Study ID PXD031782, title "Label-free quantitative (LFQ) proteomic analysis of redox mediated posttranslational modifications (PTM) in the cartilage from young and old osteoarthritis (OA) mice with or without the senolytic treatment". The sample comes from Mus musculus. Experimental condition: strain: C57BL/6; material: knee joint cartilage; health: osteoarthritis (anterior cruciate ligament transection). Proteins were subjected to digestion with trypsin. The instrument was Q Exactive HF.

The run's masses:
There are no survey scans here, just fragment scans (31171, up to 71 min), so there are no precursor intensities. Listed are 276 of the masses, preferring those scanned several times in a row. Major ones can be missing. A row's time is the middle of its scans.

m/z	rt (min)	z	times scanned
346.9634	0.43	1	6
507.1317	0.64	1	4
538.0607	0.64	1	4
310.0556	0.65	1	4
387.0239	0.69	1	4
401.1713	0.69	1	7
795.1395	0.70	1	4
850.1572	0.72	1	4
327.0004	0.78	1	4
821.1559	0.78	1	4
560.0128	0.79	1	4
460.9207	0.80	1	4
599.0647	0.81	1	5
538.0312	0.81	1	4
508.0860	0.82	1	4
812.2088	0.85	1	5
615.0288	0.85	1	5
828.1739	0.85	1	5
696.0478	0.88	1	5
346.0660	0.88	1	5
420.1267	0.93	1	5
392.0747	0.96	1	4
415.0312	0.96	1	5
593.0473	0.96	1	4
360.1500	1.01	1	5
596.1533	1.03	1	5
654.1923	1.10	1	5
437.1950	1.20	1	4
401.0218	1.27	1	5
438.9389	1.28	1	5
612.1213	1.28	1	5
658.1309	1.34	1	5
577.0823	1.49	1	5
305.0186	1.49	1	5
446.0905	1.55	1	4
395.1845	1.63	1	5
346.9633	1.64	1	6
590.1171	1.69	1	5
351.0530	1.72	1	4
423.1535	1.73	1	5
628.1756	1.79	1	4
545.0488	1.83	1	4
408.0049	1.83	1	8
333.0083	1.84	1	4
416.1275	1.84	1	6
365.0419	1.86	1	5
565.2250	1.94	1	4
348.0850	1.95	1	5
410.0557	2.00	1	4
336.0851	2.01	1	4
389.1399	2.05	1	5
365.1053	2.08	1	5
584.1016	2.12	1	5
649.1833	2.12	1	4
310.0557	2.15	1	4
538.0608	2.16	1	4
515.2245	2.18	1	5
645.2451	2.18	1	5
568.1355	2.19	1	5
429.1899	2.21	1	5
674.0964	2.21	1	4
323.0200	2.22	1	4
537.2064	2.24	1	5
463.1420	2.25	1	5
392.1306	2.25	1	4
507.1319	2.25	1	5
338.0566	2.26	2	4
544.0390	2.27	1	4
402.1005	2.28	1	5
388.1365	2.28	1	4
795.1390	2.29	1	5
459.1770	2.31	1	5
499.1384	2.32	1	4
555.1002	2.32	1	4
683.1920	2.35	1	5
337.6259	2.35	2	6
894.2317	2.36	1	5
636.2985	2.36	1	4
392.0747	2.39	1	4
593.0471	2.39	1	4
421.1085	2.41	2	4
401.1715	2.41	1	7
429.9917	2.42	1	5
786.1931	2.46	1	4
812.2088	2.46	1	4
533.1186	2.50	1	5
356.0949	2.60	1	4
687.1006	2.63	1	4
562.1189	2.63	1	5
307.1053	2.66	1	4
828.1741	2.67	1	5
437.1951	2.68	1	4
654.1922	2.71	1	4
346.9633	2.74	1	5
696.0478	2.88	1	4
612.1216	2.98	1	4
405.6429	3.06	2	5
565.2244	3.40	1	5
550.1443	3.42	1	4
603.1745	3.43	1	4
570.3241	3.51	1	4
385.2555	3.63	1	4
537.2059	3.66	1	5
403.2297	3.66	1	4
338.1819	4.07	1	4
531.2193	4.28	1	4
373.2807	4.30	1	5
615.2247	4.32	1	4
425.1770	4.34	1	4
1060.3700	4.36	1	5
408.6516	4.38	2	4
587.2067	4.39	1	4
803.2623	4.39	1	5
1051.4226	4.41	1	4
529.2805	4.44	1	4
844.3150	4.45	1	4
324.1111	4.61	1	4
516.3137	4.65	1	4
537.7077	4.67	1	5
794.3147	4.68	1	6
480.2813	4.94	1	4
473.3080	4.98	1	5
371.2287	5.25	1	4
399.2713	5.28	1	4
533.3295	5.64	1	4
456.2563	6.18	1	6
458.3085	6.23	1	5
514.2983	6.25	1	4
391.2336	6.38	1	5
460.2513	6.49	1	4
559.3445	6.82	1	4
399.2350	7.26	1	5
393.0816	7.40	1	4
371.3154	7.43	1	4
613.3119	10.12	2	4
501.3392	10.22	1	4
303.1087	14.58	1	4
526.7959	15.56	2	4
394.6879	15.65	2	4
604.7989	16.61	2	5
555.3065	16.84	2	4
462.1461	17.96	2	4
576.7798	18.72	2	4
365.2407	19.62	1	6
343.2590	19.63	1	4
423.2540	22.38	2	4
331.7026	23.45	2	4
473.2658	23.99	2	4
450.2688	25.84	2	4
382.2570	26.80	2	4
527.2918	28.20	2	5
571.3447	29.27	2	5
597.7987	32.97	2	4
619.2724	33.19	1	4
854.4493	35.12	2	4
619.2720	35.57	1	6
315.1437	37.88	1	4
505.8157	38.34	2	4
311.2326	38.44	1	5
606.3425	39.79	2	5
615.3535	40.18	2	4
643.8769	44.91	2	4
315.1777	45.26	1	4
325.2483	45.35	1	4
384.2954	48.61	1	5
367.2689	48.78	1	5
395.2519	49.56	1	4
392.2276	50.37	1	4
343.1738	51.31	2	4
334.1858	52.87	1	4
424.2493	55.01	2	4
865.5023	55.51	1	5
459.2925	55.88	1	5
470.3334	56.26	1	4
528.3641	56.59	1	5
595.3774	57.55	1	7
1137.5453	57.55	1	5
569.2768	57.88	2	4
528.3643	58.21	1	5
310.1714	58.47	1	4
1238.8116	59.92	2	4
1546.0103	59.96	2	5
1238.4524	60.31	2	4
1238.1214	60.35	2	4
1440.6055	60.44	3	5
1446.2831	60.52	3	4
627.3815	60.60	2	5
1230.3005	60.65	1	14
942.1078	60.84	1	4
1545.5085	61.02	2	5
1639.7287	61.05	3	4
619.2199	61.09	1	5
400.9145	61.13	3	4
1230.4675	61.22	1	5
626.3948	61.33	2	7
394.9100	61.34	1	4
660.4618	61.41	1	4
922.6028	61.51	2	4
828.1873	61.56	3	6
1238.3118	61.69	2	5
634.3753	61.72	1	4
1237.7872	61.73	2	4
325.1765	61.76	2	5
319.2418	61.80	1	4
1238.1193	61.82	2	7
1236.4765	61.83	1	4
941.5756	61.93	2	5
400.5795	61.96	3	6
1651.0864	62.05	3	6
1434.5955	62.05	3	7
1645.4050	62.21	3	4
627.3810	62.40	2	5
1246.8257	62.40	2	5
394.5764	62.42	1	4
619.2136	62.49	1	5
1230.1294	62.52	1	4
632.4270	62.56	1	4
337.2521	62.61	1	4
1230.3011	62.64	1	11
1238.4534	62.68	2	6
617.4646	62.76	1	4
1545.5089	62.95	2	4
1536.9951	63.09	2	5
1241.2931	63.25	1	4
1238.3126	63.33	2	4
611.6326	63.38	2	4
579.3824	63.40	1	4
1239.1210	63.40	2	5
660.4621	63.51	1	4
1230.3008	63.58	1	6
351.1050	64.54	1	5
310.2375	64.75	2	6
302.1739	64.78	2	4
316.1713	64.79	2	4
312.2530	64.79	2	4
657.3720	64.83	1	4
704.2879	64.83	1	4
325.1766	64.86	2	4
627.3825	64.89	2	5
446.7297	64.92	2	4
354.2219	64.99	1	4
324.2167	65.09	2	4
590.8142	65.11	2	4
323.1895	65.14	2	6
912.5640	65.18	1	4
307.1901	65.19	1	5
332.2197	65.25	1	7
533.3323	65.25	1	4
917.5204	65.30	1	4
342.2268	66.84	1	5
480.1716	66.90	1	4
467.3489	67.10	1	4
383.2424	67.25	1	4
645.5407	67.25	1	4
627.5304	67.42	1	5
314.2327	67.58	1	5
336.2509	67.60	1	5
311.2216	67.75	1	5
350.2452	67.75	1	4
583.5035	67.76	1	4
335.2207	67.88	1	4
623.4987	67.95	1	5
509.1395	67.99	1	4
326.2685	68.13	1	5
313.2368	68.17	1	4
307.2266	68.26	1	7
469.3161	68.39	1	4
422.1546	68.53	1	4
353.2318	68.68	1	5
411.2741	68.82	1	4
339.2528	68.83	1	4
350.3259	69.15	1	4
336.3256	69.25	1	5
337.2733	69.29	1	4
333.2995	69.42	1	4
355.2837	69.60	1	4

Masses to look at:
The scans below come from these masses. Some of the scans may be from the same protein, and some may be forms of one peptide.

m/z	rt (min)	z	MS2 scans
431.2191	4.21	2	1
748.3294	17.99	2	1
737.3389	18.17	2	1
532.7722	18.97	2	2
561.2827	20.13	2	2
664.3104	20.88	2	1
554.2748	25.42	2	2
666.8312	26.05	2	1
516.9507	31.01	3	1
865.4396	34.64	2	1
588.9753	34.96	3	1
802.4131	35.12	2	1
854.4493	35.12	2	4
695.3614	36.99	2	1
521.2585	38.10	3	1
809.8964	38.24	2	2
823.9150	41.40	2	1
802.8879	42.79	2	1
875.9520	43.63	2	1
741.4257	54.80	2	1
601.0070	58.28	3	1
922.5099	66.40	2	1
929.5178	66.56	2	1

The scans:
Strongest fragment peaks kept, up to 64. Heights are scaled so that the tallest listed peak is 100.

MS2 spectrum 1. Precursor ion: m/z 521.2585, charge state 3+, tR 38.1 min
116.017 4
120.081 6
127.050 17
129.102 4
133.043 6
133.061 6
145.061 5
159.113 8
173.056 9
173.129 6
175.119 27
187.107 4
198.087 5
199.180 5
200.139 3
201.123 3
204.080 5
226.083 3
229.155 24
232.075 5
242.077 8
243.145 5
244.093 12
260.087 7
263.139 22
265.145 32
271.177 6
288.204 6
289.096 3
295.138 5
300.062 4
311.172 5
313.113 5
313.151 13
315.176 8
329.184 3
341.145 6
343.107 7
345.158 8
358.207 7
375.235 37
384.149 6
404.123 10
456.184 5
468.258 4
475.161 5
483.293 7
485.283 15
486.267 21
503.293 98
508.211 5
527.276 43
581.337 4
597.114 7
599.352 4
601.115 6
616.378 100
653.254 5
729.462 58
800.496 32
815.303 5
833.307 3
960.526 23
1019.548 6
Peptide: GDSVDQC[Carbamidomethyl]ALIQSIR
Posterior probability: 99%
Source protein: Collagen alpha-3(VI) chain (Col6a3, E9PWQ3)
Peak labels: 175.12: y(1), 288.20: y(2), 375.24: y(3), 503.29: y(4), 616.38: y(5), 729.46: y(6), 800.50: y(7), 960.53: y(8), 173.06: b(2), 260.09: b(3), 833.31: b(8), 271.18: y(2)-NH3, 358.21: y(3)-NH3, 485.28: y(4)-H2O, 486.27: y(4)-NH3, 243.15: y(4)-H2O^2, 599.35: y(5)-NH3, 242.08: b(3)-H2O, 341.15: b(4)-H2O, 815.30: b(8)-H2O, 145.06: a(2), 159.11: int(SV-CO), 173.13: int(SI-CO), 187.11: int(SV), 201.12: int(SI), 204.08: int(C[Carbamidomethyl]A-CO), 232.08: int(C[Carbamidomethyl]A), 244.09: int(DQ), 289.10: int(QC[Carbamidomethyl]), 311.17: int(IQS-H2O), 329.18: int(IQS), 345.16: int(C[Carbamidomethyl]AL), 404.12: int(DQC[Carbamidomethyl]), 475.16: int(DQC[Carbamidomethyl]A), 133.04: immonium C(cam)

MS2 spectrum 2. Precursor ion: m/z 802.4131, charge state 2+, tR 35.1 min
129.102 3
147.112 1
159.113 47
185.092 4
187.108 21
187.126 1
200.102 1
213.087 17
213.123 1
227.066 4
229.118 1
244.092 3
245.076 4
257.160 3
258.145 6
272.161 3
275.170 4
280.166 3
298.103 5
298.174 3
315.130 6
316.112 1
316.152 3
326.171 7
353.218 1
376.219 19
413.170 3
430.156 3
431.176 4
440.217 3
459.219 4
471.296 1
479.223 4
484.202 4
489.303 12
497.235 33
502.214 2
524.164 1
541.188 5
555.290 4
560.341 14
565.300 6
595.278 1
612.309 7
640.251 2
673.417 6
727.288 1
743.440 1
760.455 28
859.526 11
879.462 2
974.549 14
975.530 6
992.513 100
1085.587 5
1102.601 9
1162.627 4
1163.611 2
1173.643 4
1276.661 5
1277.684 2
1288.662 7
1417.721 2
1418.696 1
Peptide: SVEDAQDVSLALTQK
Posterior probability: 99%
Source protein: Collagen alpha-3(VI) chain (Col6a3, E9PWQ3)
Peak labels: 147.11: y(1), 275.17: y(2), 376.22: y(3), 489.30: y(4), 560.34: y(5), 673.42: y(6), 760.46: y(7), 859.53: y(8), 974.55: y(9), 1102.60: y(10), 1173.64: y(11), 1288.66: y(12), 1417.72: y(13), 187.11: b(2), 316.15: b(3), 431.18: b(4), 502.21: b(5), 129.10: y(1)-H2O, 257.16: y(2)-H2O, 258.15: y(2)-NH3, 471.30: y(4)-H2O, 1085.59: y(10)-NH3, 413.17: b(4)-H2O, 484.20: b(5)-H2O, 727.29: b(7)-H2O, 159.11: a(2), 200.10: int(AQ), 227.07: int(ED-H2O), 229.12: int(VE), 244.09: int(QD), 245.08: int(ED), 272.16: int(SLA), 298.10: int(EDA-H2O), 315.13: int(DAQ), 316.11: int(EDA), 430.16: int(DAQD)

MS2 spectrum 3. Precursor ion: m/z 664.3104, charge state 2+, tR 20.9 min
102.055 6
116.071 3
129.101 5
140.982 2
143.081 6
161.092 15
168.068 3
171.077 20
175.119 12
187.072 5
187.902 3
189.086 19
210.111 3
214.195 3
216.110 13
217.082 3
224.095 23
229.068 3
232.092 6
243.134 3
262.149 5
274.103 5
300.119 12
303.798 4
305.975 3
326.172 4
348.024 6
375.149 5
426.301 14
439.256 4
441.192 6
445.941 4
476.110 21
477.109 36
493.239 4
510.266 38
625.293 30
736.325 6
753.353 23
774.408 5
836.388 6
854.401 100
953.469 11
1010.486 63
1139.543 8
Peptide: TSEGVTQDTFSR
Posterior probability: 99%
Source protein: Collagen alpha-3(VI) chain (Col6a3, E9PWQ3)
Peak labels: 175.12: y(1), 262.15: y(2), 510.27: y(4), 625.29: y(5), 753.35: y(6), 854.40: y(7), 953.47: y(8), 1010.49: y(9), 1139.54: y(10), 189.09: b(2), 375.15: b(4), 493.24: y(4)-NH3, 736.33: y(6)-NH3, 836.39: y(7)-H2O, 171.08: b(2)-H2O, 300.12: b(3)-H2O, 161.09: a(2), 187.07: int(EG), 217.08: int(SE), 274.10: int(SEG), 102.06: immonium E

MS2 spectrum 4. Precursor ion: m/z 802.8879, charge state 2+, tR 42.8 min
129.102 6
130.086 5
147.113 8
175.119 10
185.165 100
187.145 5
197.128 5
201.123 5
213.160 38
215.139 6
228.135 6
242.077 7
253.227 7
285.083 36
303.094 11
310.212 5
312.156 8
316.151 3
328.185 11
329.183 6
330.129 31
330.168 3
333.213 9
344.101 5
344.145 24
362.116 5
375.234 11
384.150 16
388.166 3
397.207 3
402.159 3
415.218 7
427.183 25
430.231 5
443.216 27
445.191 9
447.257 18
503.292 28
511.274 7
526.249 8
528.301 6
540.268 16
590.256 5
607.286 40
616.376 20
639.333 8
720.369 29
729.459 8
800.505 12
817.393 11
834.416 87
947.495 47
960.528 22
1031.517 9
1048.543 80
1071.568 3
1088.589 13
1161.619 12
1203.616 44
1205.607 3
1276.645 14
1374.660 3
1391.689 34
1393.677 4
Against scan 1, the neutral mass is about 43.01 Da heavier. Shared peaks include scan 1's y(1), y(3), y(4), y(5), y(6), y(7) and y(8). Moved by the same mass: scan 1's b(3) to 303.09.
Peptide: [Carbamyl]-GDSVDQC[Carbamidomethyl]ALIQSIR
Posterior probability: 70%
Runners-up: another sequence or form 30%
Source protein: Collagen alpha-3(VI) chain (Col6a3, E9PWQ3), if the peptide is right
Peak labels: 175.12: y(1), 375.23: y(3), 503.29: y(4), 616.38: y(5), 729.46: y(6), 800.51: y(7), 960.53: y(8), 1088.59: y(9), 1203.62: y(10), 303.09: b(3), 402.16: b(4), 1071.57: y(9)-NH3, 285.08: b(3)-H2O, 384.15: b(4)-H2O, 329.18: int(IQS)

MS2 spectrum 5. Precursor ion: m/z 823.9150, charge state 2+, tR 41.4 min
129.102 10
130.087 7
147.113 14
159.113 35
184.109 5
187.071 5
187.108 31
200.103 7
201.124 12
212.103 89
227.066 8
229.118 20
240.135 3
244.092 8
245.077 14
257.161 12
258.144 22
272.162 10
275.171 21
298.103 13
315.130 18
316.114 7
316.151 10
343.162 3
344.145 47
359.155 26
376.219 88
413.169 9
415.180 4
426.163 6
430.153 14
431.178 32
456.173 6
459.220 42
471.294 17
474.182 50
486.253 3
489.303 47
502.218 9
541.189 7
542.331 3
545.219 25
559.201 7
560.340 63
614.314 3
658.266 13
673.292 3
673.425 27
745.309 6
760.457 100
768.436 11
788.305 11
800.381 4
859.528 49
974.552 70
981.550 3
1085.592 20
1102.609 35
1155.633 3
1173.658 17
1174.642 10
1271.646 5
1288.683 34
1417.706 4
Against scan 2, this peptide measures about 43.00 Da heavier. The peaks in common include scan 2's y(6), y(7), y(8), y(9), y(10), y(11), y(12) and y(13). Moved by the same mass: scan 2's b(3) to 359.16, b(4) to 474.18, b(5) to 545.22.
Peptide: [Carbamyl]-SVEDAQDVSLALTQK
Posterior probability: 90%
Source protein: Collagen alpha-3(VI) chain (Col6a3, E9PWQ3)
Peak labels: 147.11: y(1), 275.17: y(2), 376.22: y(3), 489.30: y(4), 560.34: y(5), 673.43: y(6), 760.46: y(7), 859.53: y(8), 974.55: y(9), 1102.61: y(10), 1173.66: y(11), 1288.68: y(12), 1417.71: y(13), 359.16: b(3), 474.18: b(4), 545.22: b(5), 788.31: b(7), 129.10: y(1)-H2O, 130.09: y(1)-NH3, 257.16: y(2)-H2O, 258.14: y(2)-NH3, 471.29: y(4)-H2O, 542.33: y(5)-H2O, 1085.59: y(10)-NH3, 1155.63: y(11)-H2O, 1271.65: y(12)-NH3, 212.10: b(2)-H2O, 456.17: b(4)-H2O, 159.11: int(VS-CO), 187.07: int(DA), 187.11: int(VS), 200.10: int(AQ), 201.12: int(SL), 227.07: int(ED-H2O), 229.12: int(VE), 244.09: int(QD), 245.08: int(ED), 272.16: int(SLA), 298.10: int(EDA-H2O), 315.13: int(DAQ), 316.11: int(EDA), 343.16: int(QDV), 344.15: int(VED), 415.18: int(VEDA)

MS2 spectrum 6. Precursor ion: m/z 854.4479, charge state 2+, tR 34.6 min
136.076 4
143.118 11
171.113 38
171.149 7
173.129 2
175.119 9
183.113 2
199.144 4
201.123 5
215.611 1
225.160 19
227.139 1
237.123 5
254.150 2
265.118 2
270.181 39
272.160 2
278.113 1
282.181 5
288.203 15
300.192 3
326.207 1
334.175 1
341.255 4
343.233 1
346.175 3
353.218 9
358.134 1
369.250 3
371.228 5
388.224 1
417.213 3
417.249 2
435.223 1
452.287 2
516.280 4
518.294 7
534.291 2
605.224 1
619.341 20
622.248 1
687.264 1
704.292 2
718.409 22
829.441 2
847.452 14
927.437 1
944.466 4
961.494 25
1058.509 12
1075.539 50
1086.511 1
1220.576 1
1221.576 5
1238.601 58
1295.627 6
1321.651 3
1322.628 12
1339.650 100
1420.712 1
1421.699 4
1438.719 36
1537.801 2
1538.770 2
Peptide: VAVVTYNNEVTTEIR
Posterior probability: 99%
Source protein: Collagen alpha-3(VI) chain (Col6a3, E9PWQ3)
Peak labels: 175.12: y(1), 288.20: y(2), 417.25: y(3), 518.29: y(4), 619.34: y(5), 718.41: y(6), 847.45: y(7), 961.49: y(8), 1075.54: y(9), 1238.60: y(10), 1339.65: y(11), 1438.72: y(12), 171.11: b(2), 270.18: b(3), 369.25: b(4), 829.44: y(7)-H2O, 944.47: y(8)-NH3, 1058.51: y(9)-NH3, 1221.58: y(10)-NH3, 1321.65: y(11)-H2O, 1322.63: y(11)-NH3, 1421.70: y(12)-NH3, 452.29: b(5)-H2O, 143.12: a(2), 341.26: a(4), 171.15: int(VV-CO), 173.13: int(VT-CO), 183.11: int(VT-H2O), 199.14: int(VV), 201.12: int(VT), 237.12: int(TY-CO), 265.12: int(TY), 278.11: int(YN), 282.18: int(VVT-H2O), 300.19: int(VVT), 358.13: int(NNE), 371.23: int(AVVT), 136.08: immonium Y

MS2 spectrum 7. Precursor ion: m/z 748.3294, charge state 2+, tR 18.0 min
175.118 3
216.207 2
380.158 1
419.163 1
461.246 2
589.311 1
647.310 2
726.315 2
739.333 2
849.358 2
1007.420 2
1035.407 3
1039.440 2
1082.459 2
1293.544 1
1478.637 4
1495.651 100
Peptide: GGPGQPGFEGEQGTR with a sodium ion in place of a proton (+21.982 Da) (unlocalised)
Posterior probability: 40%
Runners-up: another sequence or form 60%
Source protein: Collagen alpha-3(VI) chain (Col6a3, E9PWQ3), if the peptide is right
Peak labels: 175.12: y(1), 461.25: y(4), 647.31: y(6), 1035.41: b(11), 380.16: b(5)-NH3, 1007.42: a(11), 1495.65: precursor

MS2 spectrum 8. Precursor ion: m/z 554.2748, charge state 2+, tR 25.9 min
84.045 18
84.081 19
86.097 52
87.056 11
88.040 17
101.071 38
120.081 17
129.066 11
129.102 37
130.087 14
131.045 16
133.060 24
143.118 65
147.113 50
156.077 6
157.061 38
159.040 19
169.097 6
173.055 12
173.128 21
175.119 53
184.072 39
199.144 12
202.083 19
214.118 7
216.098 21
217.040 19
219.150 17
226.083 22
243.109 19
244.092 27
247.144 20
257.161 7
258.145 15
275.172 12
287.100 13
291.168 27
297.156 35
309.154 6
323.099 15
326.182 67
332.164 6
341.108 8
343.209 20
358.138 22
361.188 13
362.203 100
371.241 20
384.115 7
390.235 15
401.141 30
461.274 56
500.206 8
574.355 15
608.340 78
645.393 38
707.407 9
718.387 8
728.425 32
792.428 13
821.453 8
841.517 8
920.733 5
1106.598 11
Peptide: [Carbamyl]-DQNVFVSQK
Posterior probability: 90%
Source protein: Collagen alpha-3(VI) chain (Col6a3, E9PWQ3)
Peak labels: 147.11: y(1), 275.17: y(2), 362.20: y(3), 461.27: y(4), 608.34: y(5), 707.41: y(6), 821.45: y(7), 159.04: b(1), 287.10: b(2), 401.14: b(3), 500.21: b(4), 129.10: y(1)-H2O, 130.09: y(1)-NH3, 257.16: y(2)-H2O, 258.15: y(2)-NH3, 384.12: b(3)-NH3, 131.05: a(1), 361.19: int(NVF), 84.05: immonium Q-NH3, 84.08: immonium K-NH3, 87.06: immonium N, 88.04: immonium D, 101.07: immonium Q, 120.08: immonium F

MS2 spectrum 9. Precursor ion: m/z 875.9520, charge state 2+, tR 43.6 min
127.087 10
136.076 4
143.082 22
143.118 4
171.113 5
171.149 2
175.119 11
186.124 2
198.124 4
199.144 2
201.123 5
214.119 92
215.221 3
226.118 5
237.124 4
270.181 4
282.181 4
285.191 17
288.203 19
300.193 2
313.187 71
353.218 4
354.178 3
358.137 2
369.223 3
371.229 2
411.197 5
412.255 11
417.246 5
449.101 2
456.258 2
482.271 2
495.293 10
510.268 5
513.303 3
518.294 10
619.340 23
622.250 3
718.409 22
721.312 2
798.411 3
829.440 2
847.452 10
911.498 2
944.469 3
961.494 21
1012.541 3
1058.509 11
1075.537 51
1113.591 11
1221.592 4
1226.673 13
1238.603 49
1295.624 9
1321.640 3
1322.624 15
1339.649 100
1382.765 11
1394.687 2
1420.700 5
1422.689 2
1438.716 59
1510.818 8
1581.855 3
Compared with scan 6, the neutral mass is about 43.01 Da heavier. The peaks in common include scan 6's y(5), y(6), y(7), y(8), y(9), y(10), y(11) and y(12). Moved by the same mass: that scan's b(2) to 214.12, b(3) to 313.19, b(4) to 412.26.
Peptide: [Carbamyl]-VAVVTYNNEVTTEIR
Posterior probability: 90%
Source protein: Collagen alpha-3(VI) chain (Col6a3, E9PWQ3)
Peak labels: 175.12: y(1), 288.20: y(2), 417.25: y(3), 518.29: y(4), 619.34: y(5), 718.41: y(6), 847.45: y(7), 961.49: y(8), 1075.54: y(9), 1238.60: y(10), 1339.65: y(11), 1438.72: y(12), 143.08: b(1), 214.12: b(2), 313.19: b(3), 412.26: b(4), 513.30: b(5), 829.44: y(7)-H2O, 944.47: y(8)-NH3, 1058.51: y(9)-NH3, 1321.64: y(11)-H2O, 1322.62: y(11)-NH3, 1420.70: y(12)-H2O, 495.29: b(5)-H2O, 186.12: a(2), 285.19: a(3), 143.12: int(AV-CO), 171.11: int(AV), 171.15: int(VV-CO), 199.14: int(VV), 201.12: int(VT), 270.18: int(AVV), 282.18: int(VVT-H2O), 300.19: int(VVT), 358.14: int(NNE), 371.23: int(AVVT), 136.08: immonium Y

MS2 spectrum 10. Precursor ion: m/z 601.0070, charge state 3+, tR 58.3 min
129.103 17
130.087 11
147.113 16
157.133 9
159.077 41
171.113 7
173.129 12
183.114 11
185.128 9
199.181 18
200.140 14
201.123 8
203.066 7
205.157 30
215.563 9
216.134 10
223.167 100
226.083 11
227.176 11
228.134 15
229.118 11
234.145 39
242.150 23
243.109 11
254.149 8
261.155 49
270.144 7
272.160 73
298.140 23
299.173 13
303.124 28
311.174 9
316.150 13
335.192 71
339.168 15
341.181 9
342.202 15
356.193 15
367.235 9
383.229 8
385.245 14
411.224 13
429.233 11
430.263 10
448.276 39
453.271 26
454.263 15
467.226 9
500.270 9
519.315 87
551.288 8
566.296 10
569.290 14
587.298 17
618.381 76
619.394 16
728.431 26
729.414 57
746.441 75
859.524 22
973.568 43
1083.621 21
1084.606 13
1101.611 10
Peptide: SALLDSIQNLQVALTSK
Posterior probability: 99%
Source protein: Collagen alpha-3(VI) chain (Col6a3, E9PWQ3)
Peak labels: 147.11: y(1), 234.15: y(2), 335.19: y(3), 448.28: y(4), 519.32: y(5), 618.38: y(6), 746.44: y(7), 859.52: y(8), 430.26: y(8)^2, 973.57: y(9), 159.08: b(2), 272.16: b(3), 385.25: b(4), 500.27: b(5), 587.30: b(6), 129.10: y(1)-H2O, 130.09: y(1)-NH3, 216.13: y(2)-H2O, 728.43: y(7)-H2O, 729.41: y(7)-NH3, 1083.62: y(10)-H2O, 1084.61: y(10)-NH3, 254.15: b(3)-H2O, 367.24: b(4)-H2O, 569.29: b(6)-H2O, 157.13: int(AL-CO), 171.11: int(VA), 173.13: int(SI-CO), 183.11: int(SI-H2O), 185.13: int(AL), 199.18: int(LL-CO), 200.14: int(NL-CO), 201.12: int(SI), 203.07: int(DS), 227.18: int(LL), 228.13: int(NL), 229.12: int(LD), 242.15: int(IQ), 243.11: int(QN), 298.14: int(LDS-H2O), 299.17: int(QVA), 316.15: int(LDS), 342.20: int(LLD), 356.19: int(IQN), 429.23: int(LLDS)

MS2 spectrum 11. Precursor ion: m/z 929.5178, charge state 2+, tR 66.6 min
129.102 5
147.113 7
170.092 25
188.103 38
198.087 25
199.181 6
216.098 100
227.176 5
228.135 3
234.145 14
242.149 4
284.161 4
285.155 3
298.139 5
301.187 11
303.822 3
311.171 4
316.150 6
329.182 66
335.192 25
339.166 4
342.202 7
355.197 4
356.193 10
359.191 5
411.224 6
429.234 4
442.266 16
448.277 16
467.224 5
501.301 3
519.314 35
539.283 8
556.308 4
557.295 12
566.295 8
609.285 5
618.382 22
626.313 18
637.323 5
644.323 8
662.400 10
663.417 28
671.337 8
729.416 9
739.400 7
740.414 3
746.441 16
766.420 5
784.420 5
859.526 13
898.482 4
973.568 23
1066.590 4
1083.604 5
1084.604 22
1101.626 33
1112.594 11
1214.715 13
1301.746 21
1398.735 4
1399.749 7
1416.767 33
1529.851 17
Against scan 10, this peptide measures about 57.02 Da heavier. Recurring here: that scan's y(2), y(3), y(4), y(5), y(6), y(7), y(8) and y(9). Moved by the same mass: that scan's b(2) to 216.10, b(3) to 329.18, b(4) to 442.27, b(5) to 557.30, b(6) to 644.32.
Peptide: [Carbamidomethyl]-SALLDSIQNLQVALTSK
Posterior probability: 70%
Runners-up: another sequence or form 30%
Source protein: Collagen alpha-3(VI) chain (Col6a3, E9PWQ3), if the peptide is right
Peak labels: 147.11: y(1), 234.15: y(2), 335.19: y(3), 448.28: y(4), 519.31: y(5), 618.38: y(6), 746.44: y(7), 859.53: y(8), 973.57: y(9), 1101.63: y(10), 1214.72: y(11), 1301.75: y(12), 1416.77: y(13), 1529.85: y(14), 216.10: b(2), 329.18: b(3), 442.27: b(4), 557.30: b(5), 644.32: b(6), 1112.59: b(10), 129.10: y(1)-H2O, 501.30: y(5)-H2O, 729.42: y(7)-NH3, 1084.60: y(10)-NH3, 1399.75: y(13)-NH3, 198.09: b(2)-H2O, 311.17: b(3)-H2O, 539.28: b(5)-H2O, 626.31: b(6)-H2O, 739.40: b(7)-H2O, 188.10: a(2), 301.19: a(3), 199.18: int(LL-CO), 227.18: int(LL), 228.14: int(NL), 242.15: int(IQ), 298.14: int(LDS-H2O), 316.15: int(LDS), 342.20: int(LLD), 356.19: int(IQN), 429.23: int(LLDS)

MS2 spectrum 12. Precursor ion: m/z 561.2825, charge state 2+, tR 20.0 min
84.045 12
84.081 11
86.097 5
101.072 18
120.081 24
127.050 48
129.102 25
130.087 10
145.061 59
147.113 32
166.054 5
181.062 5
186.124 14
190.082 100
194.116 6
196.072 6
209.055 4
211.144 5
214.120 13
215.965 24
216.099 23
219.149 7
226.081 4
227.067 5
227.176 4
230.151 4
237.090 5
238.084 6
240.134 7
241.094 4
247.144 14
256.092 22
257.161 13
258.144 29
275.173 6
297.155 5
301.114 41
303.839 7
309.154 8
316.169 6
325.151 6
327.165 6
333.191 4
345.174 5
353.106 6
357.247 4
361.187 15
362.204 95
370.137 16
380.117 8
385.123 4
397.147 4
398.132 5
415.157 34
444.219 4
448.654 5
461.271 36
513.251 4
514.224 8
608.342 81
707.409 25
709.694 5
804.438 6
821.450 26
Compared with scan 8, this peptide measures about 14.02 Da heavier. Recurring here: that scan's y(1), y(2), y(3), y(4), y(5), y(6) and y(7). Moved by the same mass: scan 8's b(2) to 301.11, b(3) to 415.16, b(4) to 514.22.
Peptide: [Carbamidomethyl]-DQNVFVSQK
Posterior probability: 65%
Runners-up: another sequence or form 35%
Source protein: Collagen alpha-3(VI) chain (Col6a3, E9PWQ3), if the peptide is right
Peak labels: 147.11: y(1), 275.17: y(2), 362.20: y(3), 461.27: y(4), 608.34: y(5), 707.41: y(6), 821.45: y(7), 301.11: b(2), 415.16: b(3), 514.22: b(4), 129.10: y(1)-H2O, 130.09: y(1)-NH3, 257.16: y(2)-H2O, 258.14: y(2)-NH3, 345.17: y(3)-NH3, 397.15: b(3)-H2O, 398.13: b(3)-NH3, 145.06: a(1), 186.12: int(NV-CO), 214.12: int(NV), 216.10: int(SQ), 219.15: int(VF-CO), 247.14: int(VF), 361.19: int(NVF), 84.05: immonium Q-NH3, 84.08: immonium K-NH3, 101.07: immonium Q, 120.08: immonium F

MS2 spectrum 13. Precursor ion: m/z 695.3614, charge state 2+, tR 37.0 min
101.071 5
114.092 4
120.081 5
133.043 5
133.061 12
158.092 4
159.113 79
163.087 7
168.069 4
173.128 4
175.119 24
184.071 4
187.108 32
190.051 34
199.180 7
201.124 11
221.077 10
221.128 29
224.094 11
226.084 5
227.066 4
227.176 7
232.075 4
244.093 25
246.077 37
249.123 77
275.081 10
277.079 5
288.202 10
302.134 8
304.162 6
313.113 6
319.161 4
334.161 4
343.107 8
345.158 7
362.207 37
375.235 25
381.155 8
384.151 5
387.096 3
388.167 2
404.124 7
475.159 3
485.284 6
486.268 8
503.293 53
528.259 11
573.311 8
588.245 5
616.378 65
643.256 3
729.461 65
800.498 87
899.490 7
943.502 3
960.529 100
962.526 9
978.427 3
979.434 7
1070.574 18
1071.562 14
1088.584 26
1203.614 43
Relative to scan 1, the neutral mass is about 172.05 Da lighter. The peaks in common include scan 1's y(1), y(2), y(3), y(4), y(5), y(6), y(7) and y(8).
Peptide: SVDQC[Carbamidomethyl]ALIQSIR
Posterior probability: 99%
Source protein: Collagen alpha-3(VI) chain (Col6a3, E9PWQ3)
Peak labels: 175.12: y(1), 288.20: y(2), 375.24: y(3), 503.29: y(4), 616.38: y(5), 729.46: y(6), 800.50: y(7), 960.53: y(8), 1088.58: y(9), 1203.61: y(10), 187.11: b(2), 302.13: b(3), 158.09: y(1)-NH3, 485.28: y(4)-H2O, 486.27: y(4)-NH3, 943.50: y(8)-NH3, 1070.57: y(9)-H2O, 1071.56: y(9)-NH3, 643.26: b(6)-H2O, 159.11: a(2), 173.13: int(SI-CO), 199.18: int(LI-CO), 201.12: int(SI), 227.18: int(LI), 232.08: int(C[Carbamidomethyl]A), 244.09: int(DQ), 345.16: int(C[Carbamidomethyl]AL), 404.12: int(DQC[Carbamidomethyl]), 475.16: int(DQC[Carbamidomethyl]A), 101.07: immonium Q, 133.04: immonium C(cam)

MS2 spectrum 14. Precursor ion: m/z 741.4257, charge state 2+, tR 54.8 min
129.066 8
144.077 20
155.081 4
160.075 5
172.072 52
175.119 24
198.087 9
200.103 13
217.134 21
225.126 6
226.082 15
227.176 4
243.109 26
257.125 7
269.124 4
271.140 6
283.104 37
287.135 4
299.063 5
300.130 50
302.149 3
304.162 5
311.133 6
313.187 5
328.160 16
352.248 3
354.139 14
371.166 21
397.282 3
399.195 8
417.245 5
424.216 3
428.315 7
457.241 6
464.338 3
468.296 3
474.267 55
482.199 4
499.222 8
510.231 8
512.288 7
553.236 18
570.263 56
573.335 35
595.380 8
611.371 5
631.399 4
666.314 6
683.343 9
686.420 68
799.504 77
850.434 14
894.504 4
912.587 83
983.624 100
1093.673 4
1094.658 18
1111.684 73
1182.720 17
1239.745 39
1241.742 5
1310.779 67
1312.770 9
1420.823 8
Peptide: [Carbamyl]-QAGAQALILVGLER
Posterior probability: 90%
Source protein: Collagen alpha-3(VI) chain (Col6a3, E9PWQ3)
Peak labels: 175.12: y(1), 304.16: y(2), 417.25: y(3), 474.27: y(4), 573.34: y(5), 686.42: y(6), 799.50: y(7), 912.59: y(8), 983.62: y(9), 1111.68: y(10), 1182.72: y(11), 1239.75: y(12), 1310.78: y(13), 172.07: b(1), 243.11: b(2), 300.13: b(3), 371.17: b(4), 499.22: b(5), 570.26: b(6), 683.34: b(7), 287.14: y(2)-NH3, 457.24: y(4)-NH3, 1093.67: y(10)-H2O, 1094.66: y(10)-NH3, 611.37: y(12)-H2O^2, 226.08: b(2)-NH3, 283.10: b(3)-NH3, 354.14: b(4)-NH3, 482.20: b(5)-NH3, 553.24: b(6)-NH3, 666.31: b(7)-NH3, 144.08: a(1), 129.07: int(AG), 200.10: int(AQ), 227.18: int(LI), 257.13: int(GAQ), 271.14: int(AQA), 313.19: int(QAL), 328.16: int(AGAQ)

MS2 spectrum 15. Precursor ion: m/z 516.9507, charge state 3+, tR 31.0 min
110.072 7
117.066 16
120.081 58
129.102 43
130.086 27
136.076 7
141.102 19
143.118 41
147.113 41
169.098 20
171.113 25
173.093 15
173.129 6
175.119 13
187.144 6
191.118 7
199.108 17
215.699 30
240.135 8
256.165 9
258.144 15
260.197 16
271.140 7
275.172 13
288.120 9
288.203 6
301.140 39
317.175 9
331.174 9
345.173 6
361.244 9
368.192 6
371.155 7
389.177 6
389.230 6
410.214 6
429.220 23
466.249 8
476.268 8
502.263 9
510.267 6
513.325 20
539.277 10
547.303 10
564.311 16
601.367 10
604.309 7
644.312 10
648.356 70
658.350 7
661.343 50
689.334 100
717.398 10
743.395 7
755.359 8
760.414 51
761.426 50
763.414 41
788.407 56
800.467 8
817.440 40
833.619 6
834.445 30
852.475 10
Peptide: [Carbamidomethyl]-SQRPYVLTADTLK
Posterior probability: 70%
Runners-up: another sequence or form 30%
Source protein: Collagen alpha-3(VI) chain (Col6a3, E9PWQ3), if the peptide is right
Peak labels: 147.11: y(1), 260.20: y(2), 361.24: y(3), 476.27: y(4), 547.30: y(5), 648.36: y(6), 429.22: b(3), 689.33: b(5), 345.17: b(5)^2, 788.41: b(6), 129.10: y(1)-H2O, 130.09: y(1)-NH3, 117.07: a(1), 661.34: a(5), 760.41: a(6), 288.12: int(TAD), 136.08: immonium Y

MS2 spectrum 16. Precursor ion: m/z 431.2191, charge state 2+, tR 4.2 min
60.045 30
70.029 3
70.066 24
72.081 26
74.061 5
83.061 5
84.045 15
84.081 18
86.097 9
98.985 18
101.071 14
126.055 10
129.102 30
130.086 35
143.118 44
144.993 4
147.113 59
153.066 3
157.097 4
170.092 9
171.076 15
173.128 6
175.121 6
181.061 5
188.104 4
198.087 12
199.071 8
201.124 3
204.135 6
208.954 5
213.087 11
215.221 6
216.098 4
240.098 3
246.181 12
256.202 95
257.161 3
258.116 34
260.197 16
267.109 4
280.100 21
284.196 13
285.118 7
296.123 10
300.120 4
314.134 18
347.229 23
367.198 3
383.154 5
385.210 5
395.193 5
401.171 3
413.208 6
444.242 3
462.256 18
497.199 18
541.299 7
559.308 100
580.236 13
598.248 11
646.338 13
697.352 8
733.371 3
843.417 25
Peptide: QSSPDTVK
Posterior probability: 99%
Source protein: Collagen alpha-3(VI) chain (Col6a3, E9PWQ3)
Peak labels: 147.11: y(1), 246.18: y(2), 347.23: y(3), 462.26: y(4), 559.31: y(5), 646.34: y(6), 733.37: y(7), 216.10: b(2), 129.10: y(1)-H2O, 130.09: y(1)-NH3, 444.24: y(4)-H2O, 541.30: y(5)-H2O, 198.09: b(2)-H2O, 199.07: b(2)-NH3, 285.12: b(3)-H2O, 383.15: b(4)-NH3, 497.20: b(5)-H2O, 598.25: b(6)-H2O, 101.07: a(1), 188.10: a(2), 173.13: int(TV-CO), 201.12: int(TV), 213.09: int(PD), 296.12: int(PDT-H2O), 300.12: int(SPD), 314.13: int(PDT), 60.05: immonium S, 70.07: immonium P, 72.08: immonium V, 74.06: immonium T, 84.05: immonium Q-NH3, 84.08: immonium K-NH3

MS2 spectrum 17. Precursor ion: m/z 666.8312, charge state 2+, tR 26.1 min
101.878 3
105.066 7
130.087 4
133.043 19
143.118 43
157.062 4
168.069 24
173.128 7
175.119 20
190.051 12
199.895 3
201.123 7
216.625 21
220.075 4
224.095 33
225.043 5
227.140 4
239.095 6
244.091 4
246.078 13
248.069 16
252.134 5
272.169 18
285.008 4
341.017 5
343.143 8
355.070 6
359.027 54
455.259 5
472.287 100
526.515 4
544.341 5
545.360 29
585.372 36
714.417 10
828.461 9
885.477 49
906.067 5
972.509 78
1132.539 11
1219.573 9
Peptide: ISC[Carbamidomethyl]SGNQ[Deamidated]LPTVR
Posterior probability: 95%
Source protein: Collagen alpha-3(VI) chain (Col6a3, E9PWQ3)
Peak labels: 175.12: y(1), 472.29: y(4), 585.37: y(5), 714.42: y(6), 828.46: y(7), 885.48: y(8), 972.51: y(9), 1132.54: y(10), 1219.57: y(11), 201.12: b(2), 455.26: y(4)-NH3, 343.14: b(3)-H2O, 173.13: a(2), 220.08: int(SC[Carbamidomethyl]-CO), 244.09: int(NQ[Deamidated]), 248.07: int(SC[Carbamidomethyl]), 133.04: immonium C(cam)

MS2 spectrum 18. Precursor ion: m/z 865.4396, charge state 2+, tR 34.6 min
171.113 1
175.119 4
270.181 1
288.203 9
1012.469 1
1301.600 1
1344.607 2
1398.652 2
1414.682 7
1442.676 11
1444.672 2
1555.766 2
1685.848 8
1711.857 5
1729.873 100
Peptide: VAVVTYNNEVTTEIR with a sodium ion in place of a proton (+21.982 Da) (unlocalised)
Posterior probability: 40%
Runners-up: another sequence or form 60%
Source protein: Collagen alpha-3(VI) chain (Col6a3, E9PWQ3), if the peptide is right
Peak labels: 175.12: y(1), 288.20: y(2), 171.11: b(2), 270.18: b(3), 1012.47: b(9), 1442.68: b(13), 1555.77: b(14), 1344.61: y(11)-NH3, 1414.68: a(13), 1729.87: precursor

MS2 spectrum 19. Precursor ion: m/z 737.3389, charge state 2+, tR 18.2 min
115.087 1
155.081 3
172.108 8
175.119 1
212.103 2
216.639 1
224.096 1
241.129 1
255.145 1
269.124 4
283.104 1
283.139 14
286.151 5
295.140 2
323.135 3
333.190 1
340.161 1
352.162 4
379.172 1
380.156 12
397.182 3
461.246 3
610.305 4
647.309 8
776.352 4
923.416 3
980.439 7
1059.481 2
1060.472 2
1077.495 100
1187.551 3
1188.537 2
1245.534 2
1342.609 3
Peptide: GGPGQPGFEGEQGTR
Posterior probability: 99%
Source protein: Collagen alpha-3(VI) chain (Col6a3, E9PWQ3)
Peak labels: 175.12: y(1), 333.19: y(3), 461.25: y(4), 647.31: y(6), 776.35: y(7), 923.42: y(8), 980.44: y(9), 1077.50: y(10), 212.10: b(3), 269.12: b(4), 397.18: b(5), 1059.48: y(10)-H2O, 1060.47: y(10)-NH3, 1187.55: y(11)-H2O, 1188.54: y(11)-NH3, 1245.53: y(12)-NH3, 1342.61: y(13)-NH3, 379.17: b(5)-H2O, 380.16: b(5)-NH3, 241.13: a(4), 155.08: int(GP), 283.14: int(PGQ), 340.16: int(GPGQ)

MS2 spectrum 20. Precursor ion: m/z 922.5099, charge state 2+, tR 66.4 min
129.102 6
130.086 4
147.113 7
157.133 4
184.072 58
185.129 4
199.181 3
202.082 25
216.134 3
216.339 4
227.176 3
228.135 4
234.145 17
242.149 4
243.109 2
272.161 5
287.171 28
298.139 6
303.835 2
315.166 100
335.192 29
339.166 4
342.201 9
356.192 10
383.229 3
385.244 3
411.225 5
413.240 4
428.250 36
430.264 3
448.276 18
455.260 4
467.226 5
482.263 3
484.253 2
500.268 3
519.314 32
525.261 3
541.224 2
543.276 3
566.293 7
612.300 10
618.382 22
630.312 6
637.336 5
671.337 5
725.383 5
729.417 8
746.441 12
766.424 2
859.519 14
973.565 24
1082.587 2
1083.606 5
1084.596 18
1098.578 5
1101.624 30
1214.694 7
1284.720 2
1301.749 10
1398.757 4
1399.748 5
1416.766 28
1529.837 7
Compared with scan 10, this peptide measures about 43.01 Da heavier. Shared peaks include that scan's y(3), y(4), y(5), y(6), y(7), y(8), y(8)^2 and y(9). Shifted by that mass: scan 10's b(2) to 202.08, b(3) to 315.17, b(4) to 428.25, b(5) to 543.28, b(6) to 630.31.
Peptide: [Carbamyl]-SALLDSIQNLQVALTSK
Posterior probability: 85%
Runners-up: another sequence or form 15%
Source protein: Collagen alpha-3(VI) chain (Col6a3, E9PWQ3)
Peak labels: 147.11: y(1), 234.15: y(2), 335.19: y(3), 448.28: y(4), 519.31: y(5), 618.38: y(6), 746.44: y(7), 859.52: y(8), 430.26: y(8)^2, 973.57: y(9), 1101.62: y(10), 1301.75: y(12), 1416.77: y(13), 202.08: b(2), 315.17: b(3), 428.25: b(4), 543.28: b(5), 630.31: b(6), 1098.58: b(10), 129.10: y(1)-H2O, 130.09: y(1)-NH3, 216.13: y(2)-H2O, 729.42: y(7)-NH3, 1083.61: y(10)-H2O, 1084.60: y(10)-NH3, 1284.72: y(12)-NH3, 1398.76: y(13)-H2O, 1399.75: y(13)-NH3, 184.07: b(2)-H2O, 525.26: b(5)-H2O, 612.30: b(6)-H2O, 725.38: b(7)-H2O, 287.17: a(3), 157.13: int(AL-CO), 185.13: int(AL), 199.18: int(LL-CO), 227.18: int(LL), 228.14: int(NL), 242.15: int(IQ), 243.11: int(QN), 342.20: int(LLD), 356.19: int(IQN), 385.24: int(VALT), 413.24: int(ALLD), 455.26: int(NLQV), 484.25: int(QNLQ)

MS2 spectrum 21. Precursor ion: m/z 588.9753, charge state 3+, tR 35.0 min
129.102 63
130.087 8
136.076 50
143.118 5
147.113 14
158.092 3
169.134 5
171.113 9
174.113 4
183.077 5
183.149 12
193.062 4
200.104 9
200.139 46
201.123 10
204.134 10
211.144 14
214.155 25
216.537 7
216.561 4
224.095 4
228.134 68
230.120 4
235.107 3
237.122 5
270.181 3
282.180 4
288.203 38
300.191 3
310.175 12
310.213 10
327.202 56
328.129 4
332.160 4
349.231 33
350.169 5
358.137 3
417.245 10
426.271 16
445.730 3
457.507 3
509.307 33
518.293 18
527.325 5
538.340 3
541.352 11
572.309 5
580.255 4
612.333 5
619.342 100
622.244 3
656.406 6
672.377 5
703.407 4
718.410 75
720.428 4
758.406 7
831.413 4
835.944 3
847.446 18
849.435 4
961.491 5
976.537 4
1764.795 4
Compared with scan 6, this peptide measures about 57.02 Da heavier. Shared peaks include that scan's y(2), y(3), y(4), y(5), y(6), y(7) and y(8). Shifted by that mass: that scan's b(2) to 228.13, b(3) to 327.20, b(4) to 426.27.
Peptide: [Carbamidomethyl]-VAVVTYNNEVTTEIR
Posterior probability: 75%
Runners-up: another sequence or form 25%
Source protein: Collagen alpha-3(VI) chain (Col6a3, E9PWQ3), if the peptide is right
Peak labels: 288.20: y(2), 417.25: y(3), 518.29: y(4), 619.34: y(5), 310.18: y(5)^2, 718.41: y(6), 847.45: y(7), 961.49: y(8), 228.13: b(2), 327.20: b(3), 426.27: b(4), 527.33: b(5), 158.09: y(1)-NH3, 509.31: b(5)-H2O, 672.38: b(6)-H2O, 129.10: a(1), 200.14: a(2), 143.12: int(AV-CO), 171.11: int(AV), 201.12: int(VT), 270.18: int(AVV), 282.18: int(VVT-H2O), 300.19: int(VVT), 358.14: int(NNE), 136.08: immonium Y

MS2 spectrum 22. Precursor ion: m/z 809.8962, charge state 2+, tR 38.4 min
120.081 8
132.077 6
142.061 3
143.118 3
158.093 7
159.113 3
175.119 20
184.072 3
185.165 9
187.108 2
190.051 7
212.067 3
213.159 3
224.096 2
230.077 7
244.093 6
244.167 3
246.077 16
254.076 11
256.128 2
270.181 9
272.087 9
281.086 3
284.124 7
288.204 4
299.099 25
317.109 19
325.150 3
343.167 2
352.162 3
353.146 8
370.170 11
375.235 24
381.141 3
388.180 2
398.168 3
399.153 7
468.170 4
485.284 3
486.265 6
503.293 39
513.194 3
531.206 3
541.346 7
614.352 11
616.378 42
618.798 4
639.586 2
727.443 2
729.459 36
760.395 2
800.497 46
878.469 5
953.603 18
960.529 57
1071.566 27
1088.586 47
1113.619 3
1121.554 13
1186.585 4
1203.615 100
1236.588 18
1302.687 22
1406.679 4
Against scan 1, the neutral mass is about 57.02 Da heavier. Shared peaks include that scan's y(1), y(2), y(3), y(4), y(5), y(6), y(7) and y(8). Shifted by that mass: scan 1's b(2) to 230.08, b(3) to 317.11.
Peptide: [Carbamidomethyl]-GDSVDQC[Carbamidomethyl]ALIQSIR
Posterior probability: 60%
Runners-up: GD[Carbamidomethyl]SVDQC[Carbamidomethyl]ALIQSIR 10%; another sequence or form 30%
The fragments leave the site open.
Source protein: Collagen alpha-3(VI) chain (Col6a3, E9PWQ3), if the peptide is right
Peak labels (first sequence): 175.12: y(1), 288.20: y(2), 375.24: y(3), 503.29: y(4), 616.38: y(5), 729.46: y(6), 800.50: y(7), 960.53: y(8), 1088.59: y(9), 1203.62: y(10), 1302.69: y(11), 230.08: b(2), 317.11: b(3), 531.21: b(5), 158.09: y(1)-NH3, 485.28: y(4)-H2O, 486.27: y(4)-NH3, 1071.57: y(9)-NH3, 1186.59: y(10)-NH3, 212.07: b(2)-H2O, 299.10: b(3)-H2O, 398.17: b(4)-H2O, 513.19: b(5)-H2O, 159.11: int(SV-CO), 187.11: int(SV), 244.09: int(DQ)

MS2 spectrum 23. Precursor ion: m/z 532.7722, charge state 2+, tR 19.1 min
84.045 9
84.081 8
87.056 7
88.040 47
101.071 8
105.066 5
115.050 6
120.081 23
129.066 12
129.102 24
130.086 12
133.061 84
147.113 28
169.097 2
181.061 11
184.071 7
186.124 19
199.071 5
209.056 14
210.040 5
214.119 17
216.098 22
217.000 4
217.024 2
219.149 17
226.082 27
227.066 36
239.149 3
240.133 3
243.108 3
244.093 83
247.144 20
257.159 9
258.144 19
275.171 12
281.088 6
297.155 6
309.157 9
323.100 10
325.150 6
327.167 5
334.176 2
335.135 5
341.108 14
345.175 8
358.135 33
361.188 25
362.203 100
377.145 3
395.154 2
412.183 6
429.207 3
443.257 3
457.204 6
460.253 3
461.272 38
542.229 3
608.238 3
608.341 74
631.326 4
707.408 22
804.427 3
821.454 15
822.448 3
Against scan 8, this peptide measures about 43.01 Da lighter. The peaks in common include scan 8's y(1), y(2), y(3), y(4), y(5), y(6) and y(7). Moved by the same mass: that scan's b(2) to 244.09, b(3) to 358.14, b(4) to 457.20.
Peptide: DQNVFVSQK
Posterior probability: 99%
Source protein: Collagen alpha-3(VI) chain (Col6a3, E9PWQ3)
Peak labels: 147.11: y(1), 275.17: y(2), 362.20: y(3), 461.27: y(4), 608.34: y(5), 707.41: y(6), 821.45: y(7), 244.09: b(2), 358.14: b(3), 457.20: b(4), 129.10: y(1)-H2O, 130.09: y(1)-NH3, 257.16: y(2)-H2O, 258.14: y(2)-NH3, 345.18: y(3)-NH3, 443.26: y(4)-H2O, 804.43: y(7)-NH3, 226.08: b(2)-H2O, 227.07: b(2)-NH3, 341.11: b(3)-NH3, 88.04: a(1), 216.10: a(2), 429.21: a(4), 186.12: int(NV-CO), 214.12: int(NV), 219.15: int(VF-CO), 243.11: int(QN), 247.14: int(VF), 334.18: int(FVS), 361.19: int(NVF), 460.25: int(NVFV), 84.05: immonium Q-NH3, 84.08: immonium K-NH3, 87.06: immonium N, 101.07: immonium Q, 120.08: immonium F

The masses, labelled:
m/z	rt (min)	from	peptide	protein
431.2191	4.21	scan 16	QSSPDTVK	Col6a3
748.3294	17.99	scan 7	GGPGQPGFEGEQGTR with a sodium ion in place of a proton (+21.982 Da); the site is not settled (only a guess)	Col6a3, if the peptide is right
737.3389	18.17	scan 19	GGPGQPGFEGEQGTR	Col6a3
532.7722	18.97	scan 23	DQNVFVSQK	Col6a3
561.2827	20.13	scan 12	[Carbamidomethyl]-DQNVFVSQK (uncertain)	Col6a3, if the peptide is right
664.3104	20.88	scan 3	TSEGVTQDTFSR	Col6a3
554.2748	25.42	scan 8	[Carbamyl]-DQNVFVSQK	Col6a3
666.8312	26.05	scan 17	ISC[Carbamidomethyl]SGNQ[Deamidated]LPTVR	Col6a3
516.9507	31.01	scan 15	[Carbamidomethyl]-SQRPYVLTADTLK (uncertain)	Col6a3, if the peptide is right
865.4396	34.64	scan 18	VAVVTYNNEVTTEIR and a sodium ion in place of a proton (+21.982 Da), position not fixed by the fragments (only a guess)	Col6a3, if the peptide is right
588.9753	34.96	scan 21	[Carbamidomethyl]-VAVVTYNNEVTTEIR (uncertain)	Col6a3, if the peptide is right
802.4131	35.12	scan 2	SVEDAQDVSLALTQK	Col6a3
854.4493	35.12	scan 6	VAVVTYNNEVTTEIR	Col6a3
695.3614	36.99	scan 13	SVDQC[Carbamidomethyl]ALIQSIR	Col6a3
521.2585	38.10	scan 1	GDSVDQC[Carbamidomethyl]ALIQSIR	Col6a3
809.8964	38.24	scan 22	[Carbamidomethyl]-GDSVDQC[Carbamidomethyl]ALIQSIR (uncertain)	Col6a3, if the peptide is right
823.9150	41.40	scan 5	[Carbamyl]-SVEDAQDVSLALTQK	Col6a3
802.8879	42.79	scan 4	[Carbamyl]-GDSVDQC[Carbamidomethyl]ALIQSIR (uncertain)	Col6a3, if the peptide is right
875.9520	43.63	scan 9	[Carbamyl]-VAVVTYNNEVTTEIR	Col6a3
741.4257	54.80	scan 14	[Carbamyl]-QAGAQALILVGLER	Col6a3
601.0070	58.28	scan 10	SALLDSIQNLQVALTSK	Col6a3
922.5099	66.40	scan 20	[Carbamyl]-SALLDSIQNLQVALTSK	Col6a3
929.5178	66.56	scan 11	[Carbamidomethyl]-SALLDSIQNLQVALTSK (uncertain)	Col6a3, if the peptide is right

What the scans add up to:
- Scans 1, 2, 3, 5, 6, 8, 9, 10, 13, 14, 16, 17, 19, 20 and 23: 11 peptides of Collagen alpha-3(VI) chain (Col6a3, E9PWQ3). These scans cover residues 1752-1766, 1845-1853, 1872-1883, 1936-1943, 1968-1981, 2210-2224, 2368-2381, 2406-2417, 2442-2456 and 2464-2480 of its 3284 residues. Scans 4, 7, 11, 12, 15, 18, 21 and 22 may belong here too.